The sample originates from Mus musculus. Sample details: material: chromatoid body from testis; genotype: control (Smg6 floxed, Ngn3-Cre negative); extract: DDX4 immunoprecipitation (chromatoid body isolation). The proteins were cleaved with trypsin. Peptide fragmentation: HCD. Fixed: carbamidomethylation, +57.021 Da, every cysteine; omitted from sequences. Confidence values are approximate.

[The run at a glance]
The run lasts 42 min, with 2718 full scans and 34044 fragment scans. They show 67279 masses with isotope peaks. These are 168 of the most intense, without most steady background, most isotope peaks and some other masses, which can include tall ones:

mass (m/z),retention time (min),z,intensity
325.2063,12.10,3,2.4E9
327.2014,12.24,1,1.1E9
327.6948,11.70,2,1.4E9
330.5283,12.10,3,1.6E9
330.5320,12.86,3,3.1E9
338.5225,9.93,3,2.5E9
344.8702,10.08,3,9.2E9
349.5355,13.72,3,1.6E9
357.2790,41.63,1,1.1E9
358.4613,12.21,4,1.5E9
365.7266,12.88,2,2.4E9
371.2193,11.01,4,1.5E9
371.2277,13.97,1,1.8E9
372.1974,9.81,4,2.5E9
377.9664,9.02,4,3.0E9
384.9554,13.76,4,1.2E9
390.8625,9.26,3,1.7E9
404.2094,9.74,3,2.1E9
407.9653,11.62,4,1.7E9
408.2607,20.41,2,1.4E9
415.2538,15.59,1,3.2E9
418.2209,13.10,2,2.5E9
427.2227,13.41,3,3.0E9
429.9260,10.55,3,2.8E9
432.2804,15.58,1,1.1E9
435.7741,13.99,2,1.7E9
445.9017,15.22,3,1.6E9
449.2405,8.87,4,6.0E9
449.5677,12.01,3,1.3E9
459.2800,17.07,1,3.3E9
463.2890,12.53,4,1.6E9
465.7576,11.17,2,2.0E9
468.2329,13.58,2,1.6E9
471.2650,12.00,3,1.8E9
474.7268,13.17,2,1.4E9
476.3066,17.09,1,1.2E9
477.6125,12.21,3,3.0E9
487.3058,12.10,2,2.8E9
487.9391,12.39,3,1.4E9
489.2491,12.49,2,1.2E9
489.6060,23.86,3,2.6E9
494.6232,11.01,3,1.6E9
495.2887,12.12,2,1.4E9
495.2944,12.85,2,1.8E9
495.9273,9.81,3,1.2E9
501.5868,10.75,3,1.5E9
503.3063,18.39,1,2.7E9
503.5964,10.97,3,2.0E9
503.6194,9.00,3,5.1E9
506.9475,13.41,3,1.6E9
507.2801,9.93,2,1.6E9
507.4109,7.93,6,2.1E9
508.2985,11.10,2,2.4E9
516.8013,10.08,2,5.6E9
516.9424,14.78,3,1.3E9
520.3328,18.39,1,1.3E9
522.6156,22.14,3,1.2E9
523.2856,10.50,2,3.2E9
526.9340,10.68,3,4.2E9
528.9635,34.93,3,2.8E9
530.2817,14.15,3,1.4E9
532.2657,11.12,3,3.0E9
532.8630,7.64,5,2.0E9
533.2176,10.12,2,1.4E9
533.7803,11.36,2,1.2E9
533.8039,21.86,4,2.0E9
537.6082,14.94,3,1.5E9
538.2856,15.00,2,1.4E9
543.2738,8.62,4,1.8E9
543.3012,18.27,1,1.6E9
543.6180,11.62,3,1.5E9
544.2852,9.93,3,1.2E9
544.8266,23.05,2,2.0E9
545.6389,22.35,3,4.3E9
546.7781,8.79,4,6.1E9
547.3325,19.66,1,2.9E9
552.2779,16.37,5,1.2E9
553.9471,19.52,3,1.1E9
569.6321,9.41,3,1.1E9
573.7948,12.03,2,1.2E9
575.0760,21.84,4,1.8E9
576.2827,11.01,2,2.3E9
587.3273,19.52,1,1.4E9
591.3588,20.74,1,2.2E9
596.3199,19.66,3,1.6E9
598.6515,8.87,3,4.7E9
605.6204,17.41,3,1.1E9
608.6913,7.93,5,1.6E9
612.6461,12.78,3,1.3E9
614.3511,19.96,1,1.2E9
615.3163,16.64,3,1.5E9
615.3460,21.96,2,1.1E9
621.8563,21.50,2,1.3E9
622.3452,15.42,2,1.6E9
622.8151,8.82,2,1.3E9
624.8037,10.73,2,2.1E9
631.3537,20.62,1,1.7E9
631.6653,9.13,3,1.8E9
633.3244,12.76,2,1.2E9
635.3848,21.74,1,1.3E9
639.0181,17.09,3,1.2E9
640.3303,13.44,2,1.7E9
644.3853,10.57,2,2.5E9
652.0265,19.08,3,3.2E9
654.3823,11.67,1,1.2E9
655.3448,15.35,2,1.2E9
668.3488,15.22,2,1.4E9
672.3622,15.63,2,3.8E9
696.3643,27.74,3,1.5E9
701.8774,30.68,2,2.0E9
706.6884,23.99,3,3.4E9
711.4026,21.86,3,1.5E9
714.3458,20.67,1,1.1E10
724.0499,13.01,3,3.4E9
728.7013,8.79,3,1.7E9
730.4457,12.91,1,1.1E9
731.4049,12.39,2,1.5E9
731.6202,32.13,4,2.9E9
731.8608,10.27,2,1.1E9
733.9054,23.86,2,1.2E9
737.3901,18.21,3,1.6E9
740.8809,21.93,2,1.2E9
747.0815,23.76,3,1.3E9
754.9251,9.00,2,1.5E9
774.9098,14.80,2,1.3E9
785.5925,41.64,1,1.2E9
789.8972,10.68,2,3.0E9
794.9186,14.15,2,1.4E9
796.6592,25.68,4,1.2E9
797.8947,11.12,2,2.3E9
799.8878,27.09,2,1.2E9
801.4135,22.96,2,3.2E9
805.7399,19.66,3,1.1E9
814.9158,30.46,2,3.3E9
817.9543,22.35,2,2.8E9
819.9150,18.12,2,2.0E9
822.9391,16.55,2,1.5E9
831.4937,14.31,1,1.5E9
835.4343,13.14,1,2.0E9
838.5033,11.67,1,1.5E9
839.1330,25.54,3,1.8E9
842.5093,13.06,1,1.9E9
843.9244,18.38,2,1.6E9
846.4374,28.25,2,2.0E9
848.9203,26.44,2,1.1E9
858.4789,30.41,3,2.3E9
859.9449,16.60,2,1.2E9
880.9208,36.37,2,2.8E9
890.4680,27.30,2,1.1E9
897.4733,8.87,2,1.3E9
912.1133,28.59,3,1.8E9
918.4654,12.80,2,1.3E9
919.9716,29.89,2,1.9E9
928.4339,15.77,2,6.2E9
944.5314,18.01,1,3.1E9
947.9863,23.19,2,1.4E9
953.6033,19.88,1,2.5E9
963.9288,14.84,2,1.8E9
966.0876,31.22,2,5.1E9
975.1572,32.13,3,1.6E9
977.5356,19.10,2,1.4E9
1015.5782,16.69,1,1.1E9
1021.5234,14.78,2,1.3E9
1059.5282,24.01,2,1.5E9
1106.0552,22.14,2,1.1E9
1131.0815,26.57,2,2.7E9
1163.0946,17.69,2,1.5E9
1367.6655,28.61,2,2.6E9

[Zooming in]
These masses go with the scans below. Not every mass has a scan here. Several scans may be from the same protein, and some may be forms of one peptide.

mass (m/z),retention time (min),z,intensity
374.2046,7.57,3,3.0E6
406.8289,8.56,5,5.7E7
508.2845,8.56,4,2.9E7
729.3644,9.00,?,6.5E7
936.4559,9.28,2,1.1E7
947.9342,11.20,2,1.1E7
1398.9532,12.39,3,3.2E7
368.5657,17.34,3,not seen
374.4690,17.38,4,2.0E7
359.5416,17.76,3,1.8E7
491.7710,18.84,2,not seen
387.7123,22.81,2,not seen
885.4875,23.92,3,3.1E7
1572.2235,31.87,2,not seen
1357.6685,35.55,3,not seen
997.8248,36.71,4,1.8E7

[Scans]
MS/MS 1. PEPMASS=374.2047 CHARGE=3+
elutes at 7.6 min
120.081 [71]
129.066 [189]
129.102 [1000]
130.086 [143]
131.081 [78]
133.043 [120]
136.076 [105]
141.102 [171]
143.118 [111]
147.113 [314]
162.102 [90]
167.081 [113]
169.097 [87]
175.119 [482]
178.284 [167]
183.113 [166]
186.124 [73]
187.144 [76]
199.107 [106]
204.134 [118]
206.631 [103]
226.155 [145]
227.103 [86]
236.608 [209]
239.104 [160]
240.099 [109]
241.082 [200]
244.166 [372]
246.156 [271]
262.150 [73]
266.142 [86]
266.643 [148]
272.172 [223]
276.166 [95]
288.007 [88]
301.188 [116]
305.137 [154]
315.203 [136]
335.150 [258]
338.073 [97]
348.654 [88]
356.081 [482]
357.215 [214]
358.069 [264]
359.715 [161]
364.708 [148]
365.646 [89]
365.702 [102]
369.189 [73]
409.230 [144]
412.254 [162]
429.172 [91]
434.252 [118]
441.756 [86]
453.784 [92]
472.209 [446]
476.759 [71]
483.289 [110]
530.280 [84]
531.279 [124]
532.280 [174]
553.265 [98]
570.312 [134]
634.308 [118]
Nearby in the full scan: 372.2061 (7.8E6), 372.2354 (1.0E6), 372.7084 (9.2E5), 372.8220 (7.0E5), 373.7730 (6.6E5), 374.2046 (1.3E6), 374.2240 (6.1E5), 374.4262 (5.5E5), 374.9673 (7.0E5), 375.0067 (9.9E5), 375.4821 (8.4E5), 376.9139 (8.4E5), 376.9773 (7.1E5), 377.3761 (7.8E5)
Rank 1: [+42.0106]-PDPAKSAPAPK [0.90]
Interpreted peaks:
  129.102 y1-H2O
  130.086 y1-NH3
  147.113 y1
  206.631 y4^2
  226.155 y2-H2O
  227.103 a2
  244.166 y2
  315.203 y3
  412.254 y4
  483.289 y5

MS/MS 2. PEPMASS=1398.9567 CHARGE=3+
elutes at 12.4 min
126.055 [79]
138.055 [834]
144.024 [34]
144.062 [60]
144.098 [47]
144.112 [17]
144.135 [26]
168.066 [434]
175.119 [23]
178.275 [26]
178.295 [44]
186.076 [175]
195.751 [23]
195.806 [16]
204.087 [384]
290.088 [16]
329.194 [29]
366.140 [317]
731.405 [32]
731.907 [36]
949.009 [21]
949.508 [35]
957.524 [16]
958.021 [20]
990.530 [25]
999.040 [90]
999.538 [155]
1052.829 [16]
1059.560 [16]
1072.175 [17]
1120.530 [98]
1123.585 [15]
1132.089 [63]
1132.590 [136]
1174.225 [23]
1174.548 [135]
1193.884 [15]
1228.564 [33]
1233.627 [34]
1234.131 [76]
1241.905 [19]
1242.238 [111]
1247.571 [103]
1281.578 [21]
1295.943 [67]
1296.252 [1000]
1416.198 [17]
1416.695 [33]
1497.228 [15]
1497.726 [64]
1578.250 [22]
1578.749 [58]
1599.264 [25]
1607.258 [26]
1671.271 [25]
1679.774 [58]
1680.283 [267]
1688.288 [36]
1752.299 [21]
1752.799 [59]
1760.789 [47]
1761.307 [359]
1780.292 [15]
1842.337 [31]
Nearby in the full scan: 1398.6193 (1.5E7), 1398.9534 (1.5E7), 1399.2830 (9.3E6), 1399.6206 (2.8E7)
Rank 1: no peptide assigned

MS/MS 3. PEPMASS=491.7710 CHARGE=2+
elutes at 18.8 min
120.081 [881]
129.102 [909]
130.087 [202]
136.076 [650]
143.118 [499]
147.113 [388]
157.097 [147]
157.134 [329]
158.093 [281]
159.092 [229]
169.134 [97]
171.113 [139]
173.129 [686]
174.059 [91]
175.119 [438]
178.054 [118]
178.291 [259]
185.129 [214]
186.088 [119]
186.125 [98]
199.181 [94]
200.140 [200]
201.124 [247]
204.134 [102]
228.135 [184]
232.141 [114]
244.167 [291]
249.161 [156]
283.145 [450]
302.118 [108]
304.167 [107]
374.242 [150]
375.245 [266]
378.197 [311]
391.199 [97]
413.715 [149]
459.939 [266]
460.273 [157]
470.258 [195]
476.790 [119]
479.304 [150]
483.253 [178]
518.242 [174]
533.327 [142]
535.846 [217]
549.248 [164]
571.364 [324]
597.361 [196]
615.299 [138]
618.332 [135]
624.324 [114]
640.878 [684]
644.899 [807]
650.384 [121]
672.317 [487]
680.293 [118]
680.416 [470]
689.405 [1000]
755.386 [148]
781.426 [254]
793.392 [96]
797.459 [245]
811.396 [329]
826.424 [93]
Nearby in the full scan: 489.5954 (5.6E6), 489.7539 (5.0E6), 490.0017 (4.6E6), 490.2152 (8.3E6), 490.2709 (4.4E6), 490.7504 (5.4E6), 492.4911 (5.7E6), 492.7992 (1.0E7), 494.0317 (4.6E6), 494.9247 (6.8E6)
Rank 1: NAFDLFKK [0.90]
Interpreted peaks:
  120.081 imm(F)
  129.102 y1-H2O
  130.087 y1-NH3
  147.113 y1
  158.093 a2
  186.088 b2
  483.253 prec-NH3^2
  650.384 y5
  797.459 y6

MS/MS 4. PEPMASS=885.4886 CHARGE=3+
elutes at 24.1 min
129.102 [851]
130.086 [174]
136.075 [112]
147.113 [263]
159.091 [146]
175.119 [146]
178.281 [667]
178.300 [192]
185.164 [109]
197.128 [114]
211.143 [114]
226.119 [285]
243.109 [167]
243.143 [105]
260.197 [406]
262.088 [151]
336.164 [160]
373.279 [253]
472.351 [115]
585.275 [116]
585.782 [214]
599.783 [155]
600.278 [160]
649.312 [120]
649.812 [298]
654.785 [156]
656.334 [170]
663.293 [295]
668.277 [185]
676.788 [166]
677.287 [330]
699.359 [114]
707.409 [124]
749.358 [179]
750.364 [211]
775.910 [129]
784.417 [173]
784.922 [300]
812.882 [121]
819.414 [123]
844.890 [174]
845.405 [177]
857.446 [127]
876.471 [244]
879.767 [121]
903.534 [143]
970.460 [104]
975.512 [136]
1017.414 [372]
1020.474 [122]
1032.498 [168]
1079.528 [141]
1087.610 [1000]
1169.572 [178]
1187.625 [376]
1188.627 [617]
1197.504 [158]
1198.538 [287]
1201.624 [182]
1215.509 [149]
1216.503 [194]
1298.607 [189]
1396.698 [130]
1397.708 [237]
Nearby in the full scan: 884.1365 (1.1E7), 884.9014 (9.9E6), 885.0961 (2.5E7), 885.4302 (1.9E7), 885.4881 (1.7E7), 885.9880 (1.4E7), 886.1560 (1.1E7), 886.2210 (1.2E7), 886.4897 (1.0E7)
Rank 1: NQDKGISNLELNKLPSPVFAQTLK [0.90]
Interpreted peaks:
  129.102 y1-H2O
  130.086 y1-NH3
  147.113 y1
  243.109 b2
  260.197 y2
  656.334 b6
  707.409 y6
  775.910 b14-NH3^2
  784.417 b14^2
  784.922 b14^2+i
  876.471 b16^2
  903.534 y8
  1087.610 y10

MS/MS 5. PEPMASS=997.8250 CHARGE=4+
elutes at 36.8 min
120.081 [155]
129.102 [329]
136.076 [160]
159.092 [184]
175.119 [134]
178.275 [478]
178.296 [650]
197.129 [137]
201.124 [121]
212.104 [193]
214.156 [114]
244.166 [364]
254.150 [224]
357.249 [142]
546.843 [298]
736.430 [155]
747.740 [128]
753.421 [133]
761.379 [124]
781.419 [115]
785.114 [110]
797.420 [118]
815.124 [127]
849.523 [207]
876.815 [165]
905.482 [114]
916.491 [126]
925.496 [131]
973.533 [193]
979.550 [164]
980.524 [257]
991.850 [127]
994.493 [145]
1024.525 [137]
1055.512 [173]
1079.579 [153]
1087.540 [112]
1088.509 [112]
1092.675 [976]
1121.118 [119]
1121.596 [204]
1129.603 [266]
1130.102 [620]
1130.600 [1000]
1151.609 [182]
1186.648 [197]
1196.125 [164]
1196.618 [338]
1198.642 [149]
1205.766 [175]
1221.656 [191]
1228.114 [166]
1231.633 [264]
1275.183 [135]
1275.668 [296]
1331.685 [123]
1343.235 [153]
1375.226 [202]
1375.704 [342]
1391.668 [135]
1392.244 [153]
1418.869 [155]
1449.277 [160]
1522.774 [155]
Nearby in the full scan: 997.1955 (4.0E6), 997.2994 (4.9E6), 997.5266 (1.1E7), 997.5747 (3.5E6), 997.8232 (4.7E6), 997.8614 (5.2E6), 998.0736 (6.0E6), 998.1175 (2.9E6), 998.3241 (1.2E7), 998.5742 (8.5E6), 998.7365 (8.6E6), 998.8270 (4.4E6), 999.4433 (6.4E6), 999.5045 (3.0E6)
Rank 1: unassigned

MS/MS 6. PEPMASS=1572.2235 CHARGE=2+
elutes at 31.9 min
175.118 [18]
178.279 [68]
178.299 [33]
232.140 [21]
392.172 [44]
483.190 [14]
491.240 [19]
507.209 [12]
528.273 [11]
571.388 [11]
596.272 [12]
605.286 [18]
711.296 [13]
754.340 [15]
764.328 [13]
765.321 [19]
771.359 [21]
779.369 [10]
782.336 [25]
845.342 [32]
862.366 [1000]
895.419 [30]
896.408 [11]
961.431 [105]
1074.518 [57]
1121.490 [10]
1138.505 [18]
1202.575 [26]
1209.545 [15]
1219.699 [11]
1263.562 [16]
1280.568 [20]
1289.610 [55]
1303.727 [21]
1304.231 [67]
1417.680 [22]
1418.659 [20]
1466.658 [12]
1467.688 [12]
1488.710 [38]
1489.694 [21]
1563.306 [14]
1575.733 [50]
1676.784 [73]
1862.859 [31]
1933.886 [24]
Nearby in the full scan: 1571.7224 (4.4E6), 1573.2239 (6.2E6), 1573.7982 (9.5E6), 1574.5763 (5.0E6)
Rank 1: GFYDLDALNEAAWTSAQSQLVPCNVCGR as its M+1 isotope [0.99]
Interpreted peaks:
  175.118 y1
  232.140 y2
  392.172 y3
  483.190 b4
  491.240 y4
  507.209 internal YDLD
  596.272 b5
  605.286 y5
  711.296 b6
  754.340 a7
  764.328 b7-H2O
  765.321 y6
  779.369 y14-H2O^2
  782.336 b7
  845.342 y7-NH3
  862.366 y7
  895.419 b8
  961.431 y8
  1074.518 y9
  1121.490 b10-NH3
  1138.505 b10
  1202.575 y10
  1209.545 b11
  1263.562 b12-NH3
  1280.568 b12
  1289.610 y11
  1417.680 y12
  1466.658 b13
  1488.710 y13
  1575.733 y14
  1676.784 y15
  1862.859 y16
  1933.886 y17

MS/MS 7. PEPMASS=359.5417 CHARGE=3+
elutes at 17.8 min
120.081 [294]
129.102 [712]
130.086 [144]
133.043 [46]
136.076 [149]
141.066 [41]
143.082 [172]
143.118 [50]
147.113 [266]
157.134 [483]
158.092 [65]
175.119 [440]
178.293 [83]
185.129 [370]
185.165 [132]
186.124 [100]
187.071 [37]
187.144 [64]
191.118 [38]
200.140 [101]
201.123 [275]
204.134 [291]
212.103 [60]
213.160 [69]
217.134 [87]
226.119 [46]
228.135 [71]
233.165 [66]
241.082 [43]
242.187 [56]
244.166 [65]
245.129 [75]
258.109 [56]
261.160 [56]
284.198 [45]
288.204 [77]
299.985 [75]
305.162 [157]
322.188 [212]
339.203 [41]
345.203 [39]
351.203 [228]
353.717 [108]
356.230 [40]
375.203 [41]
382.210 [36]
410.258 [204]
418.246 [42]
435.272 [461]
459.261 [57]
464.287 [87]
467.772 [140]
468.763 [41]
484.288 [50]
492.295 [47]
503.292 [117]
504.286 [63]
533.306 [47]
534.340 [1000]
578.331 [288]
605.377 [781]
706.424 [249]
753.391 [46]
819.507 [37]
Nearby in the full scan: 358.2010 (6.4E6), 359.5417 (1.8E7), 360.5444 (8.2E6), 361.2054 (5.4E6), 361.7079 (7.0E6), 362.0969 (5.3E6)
Rank 1: AADLKNLFGK [0.99]
Interpreted peaks:
  120.081 imm(F)
  129.102 y1-H2O
  130.086 y1-NH3
  143.082 b2
  147.113 y1
  186.124 y2-H2O
  204.134 y2
  258.109 b3
  345.203 y6-NH3^2
  351.203 y3
  353.717 y6^2
  356.230 internal LKN
  375.203 internal NLF
  410.258 y7^2
  459.261 y8-NH3^2
  464.287 y4
  467.772 y8^2
  503.292 y9^2
  578.331 y5
  706.424 y6
  819.507 y7

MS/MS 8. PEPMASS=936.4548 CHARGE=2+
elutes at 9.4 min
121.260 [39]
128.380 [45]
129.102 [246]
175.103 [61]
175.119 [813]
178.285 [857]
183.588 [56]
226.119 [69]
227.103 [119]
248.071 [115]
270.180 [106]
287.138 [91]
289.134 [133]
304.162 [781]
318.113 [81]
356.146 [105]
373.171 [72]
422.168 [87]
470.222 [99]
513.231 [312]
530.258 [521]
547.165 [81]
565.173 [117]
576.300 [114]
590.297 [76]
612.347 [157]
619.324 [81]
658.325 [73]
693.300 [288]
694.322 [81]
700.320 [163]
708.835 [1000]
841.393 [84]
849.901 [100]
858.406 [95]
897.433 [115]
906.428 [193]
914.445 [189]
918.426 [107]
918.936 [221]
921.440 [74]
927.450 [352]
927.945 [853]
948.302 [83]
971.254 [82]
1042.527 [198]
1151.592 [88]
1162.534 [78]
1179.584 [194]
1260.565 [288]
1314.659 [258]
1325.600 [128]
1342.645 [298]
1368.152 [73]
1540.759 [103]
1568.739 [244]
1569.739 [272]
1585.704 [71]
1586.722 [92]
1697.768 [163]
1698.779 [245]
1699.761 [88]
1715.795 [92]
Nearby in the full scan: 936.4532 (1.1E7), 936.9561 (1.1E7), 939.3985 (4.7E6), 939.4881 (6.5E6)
Rank 1: GVIADRGSGTQHYPEER [0.99]
Interpreted peaks:
  129.102 a2
  175.119 y1
  227.103 internal PE
  270.180 b3
  287.138 y2-NH3
  304.162 y2
  356.146 internal PEE
  513.231 y4-NH3
  530.258 y4
  590.297 b12^2
  612.347 b6
  700.320 y12-NH3^2
  708.835 y12^2
  849.901 y15-NH3^2
  858.406 y15^2
  897.433 b10-NH3
  927.450 prec-H2O^2
  927.945 prec-NH3^2
  1042.527 b11
  1151.592 a12
  1179.584 b12
  1260.565 y11
  1314.659 a13
  1342.645 b13
  1568.739 b15
  1569.739 b15+i
  1585.704 y14-NH3
  1697.768 b16
  1698.779 y15-NH3
  1715.795 y15

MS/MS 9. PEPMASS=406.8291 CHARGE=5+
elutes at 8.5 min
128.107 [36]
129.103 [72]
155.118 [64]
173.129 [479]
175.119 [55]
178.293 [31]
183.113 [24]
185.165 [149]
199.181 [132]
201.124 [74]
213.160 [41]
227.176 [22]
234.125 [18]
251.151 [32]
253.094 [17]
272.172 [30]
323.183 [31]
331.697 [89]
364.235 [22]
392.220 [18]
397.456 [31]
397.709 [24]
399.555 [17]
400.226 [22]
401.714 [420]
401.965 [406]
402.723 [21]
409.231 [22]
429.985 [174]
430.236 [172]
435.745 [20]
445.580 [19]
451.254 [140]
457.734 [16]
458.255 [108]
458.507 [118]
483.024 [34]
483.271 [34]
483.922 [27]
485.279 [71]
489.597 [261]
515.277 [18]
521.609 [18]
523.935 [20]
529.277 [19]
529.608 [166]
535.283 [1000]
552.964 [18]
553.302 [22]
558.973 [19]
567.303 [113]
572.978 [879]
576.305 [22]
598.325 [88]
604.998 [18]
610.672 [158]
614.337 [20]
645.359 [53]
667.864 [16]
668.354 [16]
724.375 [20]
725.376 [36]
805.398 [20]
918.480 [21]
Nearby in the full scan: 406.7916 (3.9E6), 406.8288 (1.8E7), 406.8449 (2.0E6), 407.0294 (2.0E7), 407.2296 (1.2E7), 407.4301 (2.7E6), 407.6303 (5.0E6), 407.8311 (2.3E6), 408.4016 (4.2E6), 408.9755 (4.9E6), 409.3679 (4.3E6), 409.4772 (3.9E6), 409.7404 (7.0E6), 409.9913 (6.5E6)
Rank 1: TVILHDRPEVAHPRHPR [0.99]
Interpreted peaks:
  173.129 a2
  175.119 y1
  183.113 b2-H2O
  185.165 internal VI-CO
  199.181 internal IL-CO
  201.124 b2
  213.160 internal VI
  227.176 internal IL
  251.151 internal LH
  253.094 internal HD
  272.172 y2
  323.183 y5-NH3^2
  331.697 y5^2
  364.235 internal ILH
  400.226 y6^2
  409.231 y3
  435.745 y7^2
  451.254 y11^3
  458.255 b8-NH3^2
  485.279 y8^2
  489.597 y12^3
  535.283 y13^3
  572.978 y14^3
  598.325 y10^2
  610.672 y15^3
  645.359 y5-NH3
  667.864 y11-NH3^2
  725.376 y12-NH3^2

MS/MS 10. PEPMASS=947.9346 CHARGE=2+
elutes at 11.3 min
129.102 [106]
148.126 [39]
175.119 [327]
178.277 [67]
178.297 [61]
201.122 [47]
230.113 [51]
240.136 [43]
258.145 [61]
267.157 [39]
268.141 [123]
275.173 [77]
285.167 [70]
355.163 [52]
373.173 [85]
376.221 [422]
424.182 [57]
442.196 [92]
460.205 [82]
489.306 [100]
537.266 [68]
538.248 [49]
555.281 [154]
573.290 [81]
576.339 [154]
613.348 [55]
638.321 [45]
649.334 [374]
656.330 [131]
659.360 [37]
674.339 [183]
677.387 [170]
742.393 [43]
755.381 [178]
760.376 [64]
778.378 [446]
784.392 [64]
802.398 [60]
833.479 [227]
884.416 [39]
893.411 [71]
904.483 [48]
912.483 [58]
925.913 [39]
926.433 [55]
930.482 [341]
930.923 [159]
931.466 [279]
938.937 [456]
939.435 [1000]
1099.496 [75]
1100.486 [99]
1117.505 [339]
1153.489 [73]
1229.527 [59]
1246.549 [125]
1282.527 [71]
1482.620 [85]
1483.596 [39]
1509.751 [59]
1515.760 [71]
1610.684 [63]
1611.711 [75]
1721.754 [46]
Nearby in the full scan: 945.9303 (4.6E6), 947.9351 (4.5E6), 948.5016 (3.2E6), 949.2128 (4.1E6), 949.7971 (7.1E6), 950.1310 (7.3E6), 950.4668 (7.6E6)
Rank 1: QRKAEEMEDEPFTER [0.99]
Interpreted peaks:
  175.119 y1
  267.157 b2-H2O
  268.141 b2-NH3
  285.167 b2
  613.348 b5
  649.334 y5
  742.393 b6
  760.376 y6-H2O
  778.378 y6
  893.411 y7
  938.937 prec-H2O^2
  939.435 prec-NH3^2
  1099.496 b9-H2O
  1100.486 b9-NH3
  1117.505 b9
  1153.489 y9
  1229.527 b10-NH3
  1246.549 b10
  1282.527 y10
  1482.620 y12
  1610.684 y13

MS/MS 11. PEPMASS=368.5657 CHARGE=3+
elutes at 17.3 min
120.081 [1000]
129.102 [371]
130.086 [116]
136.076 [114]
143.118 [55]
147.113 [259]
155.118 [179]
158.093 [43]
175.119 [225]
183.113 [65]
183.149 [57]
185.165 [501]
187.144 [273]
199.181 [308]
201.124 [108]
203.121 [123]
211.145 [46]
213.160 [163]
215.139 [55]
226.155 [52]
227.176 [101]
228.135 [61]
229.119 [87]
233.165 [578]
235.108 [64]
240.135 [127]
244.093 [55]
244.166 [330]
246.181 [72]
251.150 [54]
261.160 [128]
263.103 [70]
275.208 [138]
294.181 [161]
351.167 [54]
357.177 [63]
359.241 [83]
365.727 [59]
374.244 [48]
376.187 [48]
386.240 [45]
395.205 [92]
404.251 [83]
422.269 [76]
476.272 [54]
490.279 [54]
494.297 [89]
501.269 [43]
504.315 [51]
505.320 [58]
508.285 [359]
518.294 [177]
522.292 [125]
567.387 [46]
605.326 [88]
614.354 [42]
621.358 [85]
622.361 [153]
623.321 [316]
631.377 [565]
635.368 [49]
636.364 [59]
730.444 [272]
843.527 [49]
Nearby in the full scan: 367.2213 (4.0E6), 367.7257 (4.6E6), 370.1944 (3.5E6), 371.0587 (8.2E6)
Rank 1: FILVLNEKK [0.99]
Interpreted peaks:
  120.081 imm(F)
  129.102 y1-H2O
  130.086 y1-NH3
  147.113 y1
  233.165 a2
  261.160 b2
  275.208 y2
  357.177 internal LNE
  365.727 y6^2
  374.244 b3
  386.240 y3-H2O
  404.251 y3
  422.269 y7^2
  501.269 y4-NH3
  518.294 y4
  614.354 y5-NH3
  631.377 y5
  730.444 y6
  843.527 y7

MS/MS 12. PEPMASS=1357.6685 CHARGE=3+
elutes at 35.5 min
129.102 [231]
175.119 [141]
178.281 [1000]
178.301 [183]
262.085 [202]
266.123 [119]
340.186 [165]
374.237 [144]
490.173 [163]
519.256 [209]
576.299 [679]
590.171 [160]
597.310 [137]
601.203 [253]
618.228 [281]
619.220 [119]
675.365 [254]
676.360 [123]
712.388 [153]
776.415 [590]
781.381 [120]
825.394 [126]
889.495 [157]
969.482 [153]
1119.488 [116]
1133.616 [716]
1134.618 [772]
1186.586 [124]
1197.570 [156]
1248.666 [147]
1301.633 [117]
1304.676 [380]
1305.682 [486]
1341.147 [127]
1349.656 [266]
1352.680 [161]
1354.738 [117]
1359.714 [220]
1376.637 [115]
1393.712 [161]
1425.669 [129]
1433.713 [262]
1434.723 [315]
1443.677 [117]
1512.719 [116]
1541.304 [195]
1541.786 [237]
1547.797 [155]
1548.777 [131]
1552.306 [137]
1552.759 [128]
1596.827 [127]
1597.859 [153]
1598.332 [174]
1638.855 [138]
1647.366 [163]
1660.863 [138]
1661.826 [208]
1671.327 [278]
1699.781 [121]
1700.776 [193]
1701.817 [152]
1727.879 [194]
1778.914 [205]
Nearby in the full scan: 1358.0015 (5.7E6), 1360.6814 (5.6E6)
Rank 1: CTNNQLGDVTALHQFPELEELNLEGNPFLTVSDNLK as its M+1 isotope [0.75]; alternatively CTNNQLGDVTALHQFPELEELNLEGN[+0.9840]PFLTVSDNLK [0.10]; alternatively other [0.15]
Either deamidation, or the instrument picked a heavier isotope.
Interpreted peaks (best match):
  129.102 y1-H2O
  262.085 b2
  340.186 internal PEL
  374.237 y3
  490.173 b4
  576.299 y5
  601.203 b5-NH3
  618.228 b5
  675.365 y6
  776.415 y7
  889.495 y8
  1133.616 y10
  1134.618 y10+i
  1304.676 y12
  1305.682 y12+i
  1433.713 y13
  1434.723 y13+i
  1660.863 y15
  1661.826 y30-NH3^2
  1699.781 b15
  1700.776 b15+i

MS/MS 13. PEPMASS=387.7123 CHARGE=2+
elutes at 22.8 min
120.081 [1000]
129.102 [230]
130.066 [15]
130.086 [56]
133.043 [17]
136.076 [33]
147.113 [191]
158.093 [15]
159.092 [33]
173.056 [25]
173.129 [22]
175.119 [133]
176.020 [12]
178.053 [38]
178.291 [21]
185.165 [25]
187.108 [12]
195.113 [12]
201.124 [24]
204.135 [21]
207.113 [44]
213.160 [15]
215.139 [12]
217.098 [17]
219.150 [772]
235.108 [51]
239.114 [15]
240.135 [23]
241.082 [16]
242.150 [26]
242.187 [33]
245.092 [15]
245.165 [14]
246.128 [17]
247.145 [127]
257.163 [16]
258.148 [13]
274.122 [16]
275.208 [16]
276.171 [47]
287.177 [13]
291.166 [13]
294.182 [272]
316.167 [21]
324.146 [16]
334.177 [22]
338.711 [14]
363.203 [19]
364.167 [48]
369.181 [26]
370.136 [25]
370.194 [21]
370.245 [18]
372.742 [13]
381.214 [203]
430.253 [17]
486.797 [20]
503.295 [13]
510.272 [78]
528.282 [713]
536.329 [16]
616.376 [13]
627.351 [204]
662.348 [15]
Rank 1: not identified

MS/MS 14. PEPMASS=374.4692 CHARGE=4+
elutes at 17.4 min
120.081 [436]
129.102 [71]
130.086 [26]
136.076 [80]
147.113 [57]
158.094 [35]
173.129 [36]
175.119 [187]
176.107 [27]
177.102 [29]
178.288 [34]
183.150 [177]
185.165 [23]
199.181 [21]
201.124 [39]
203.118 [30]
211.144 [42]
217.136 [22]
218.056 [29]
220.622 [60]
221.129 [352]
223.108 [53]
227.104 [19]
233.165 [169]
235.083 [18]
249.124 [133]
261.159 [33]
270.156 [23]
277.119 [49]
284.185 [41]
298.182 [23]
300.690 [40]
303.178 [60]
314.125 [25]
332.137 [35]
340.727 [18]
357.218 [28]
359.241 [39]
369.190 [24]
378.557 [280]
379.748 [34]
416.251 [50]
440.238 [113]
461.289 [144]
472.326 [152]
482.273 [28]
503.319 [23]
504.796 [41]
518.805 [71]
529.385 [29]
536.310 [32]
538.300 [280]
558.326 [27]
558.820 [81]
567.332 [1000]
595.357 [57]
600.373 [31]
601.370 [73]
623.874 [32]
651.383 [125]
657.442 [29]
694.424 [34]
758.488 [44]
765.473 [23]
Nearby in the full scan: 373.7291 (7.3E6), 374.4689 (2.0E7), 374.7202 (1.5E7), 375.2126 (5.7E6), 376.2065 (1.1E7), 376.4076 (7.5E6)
Rank 1: TFLPDRLIVHQR [0.90]; alternatively TFLPDRLLVHQR [0.05]
I/L variants: identical fragment masses.
Interpreted peaks (best match):
  120.081 imm(F)
  158.094 y1-NH3
  175.119 y1
  183.150 internal LP-CO
  211.144 internal LP
  220.622 y3^2
  221.129 a2
  233.165 internal FL-CO
  249.124 b2
  261.159 internal FL
  270.156 y4^2
  303.178 y2
  369.190 internal PDR
  378.557 y9^3
  416.251 y10^3
  440.238 y3
  461.289 y7^2
  482.273 internal LPDR
  518.805 y8^2
  558.326 y9-H2O^2
  558.820 y9-NH3^2
  567.332 y9^2
  595.357 internal PDRLI
  623.874 y10^2
  694.424 internal PDRLIV
  765.473 y6

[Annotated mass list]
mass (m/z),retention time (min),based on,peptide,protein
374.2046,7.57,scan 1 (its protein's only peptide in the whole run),[+42.0106]-PDPAKSAPAPK,H2bc18 (rests on one peptide)
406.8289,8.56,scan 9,TVILHDRPEVAHPRHPR,Sltm
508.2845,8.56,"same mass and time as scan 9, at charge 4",TVILHDRPEVAHPRHPR,Sltm
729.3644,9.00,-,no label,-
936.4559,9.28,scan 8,GVIADRGSGTQHYPEER,Sltm
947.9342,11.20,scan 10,QRKAEEMEDEPFTER,Thrap3
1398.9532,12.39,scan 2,no label,-
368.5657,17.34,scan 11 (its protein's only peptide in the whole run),FILVLNEKK,Xrcc4 (rests on one peptide)
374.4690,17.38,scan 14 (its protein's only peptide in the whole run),TFLPDRLIVHQR,RIKEN cDNA 1700034E13 gene (Q9D2T6) (rests on one peptide)
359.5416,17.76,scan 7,AADLKNLFGK,Sltm
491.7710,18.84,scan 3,NAFDLFKK,Mphosph8
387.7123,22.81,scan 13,no label,-
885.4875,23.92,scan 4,NQDKGISNLELNKLPSPVFAQTLK,Mphosph8
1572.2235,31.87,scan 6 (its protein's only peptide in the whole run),GFYDLDALNEAAWTSAQSQLVPCNVCGR as its M+1 isotope,RIKEN cDNA 1700034E13 gene (Q9D2T6) (rests on one peptide)
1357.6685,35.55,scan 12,CTNNQLGDVTALHQFPELEELNLEGNPFLTVSDNLK as its M+1 isotope (uncertain),LRWD1
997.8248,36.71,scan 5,no label,-

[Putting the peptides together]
- Scans 3 and 4: 2 peptides of M-phase phosphoprotein 8 (Mphosph8, Q3TYA6). These scans cover residues 364-387 and 445-452 of its 858 residues.
- Scans 6 and 14: 2 peptides of RIKEN cDNA 1700034E13 gene (1700034E13Rik, Q9D2T6). These scans cover residues 61-100 of its 108 residues.
- Scans 7, 8 and 9: 3 peptides of SAFB-like transcription modulator (Sltm, Q8CH25). These scans cover residues 397-406, 852-868 and 932-948 of its 1031 residues.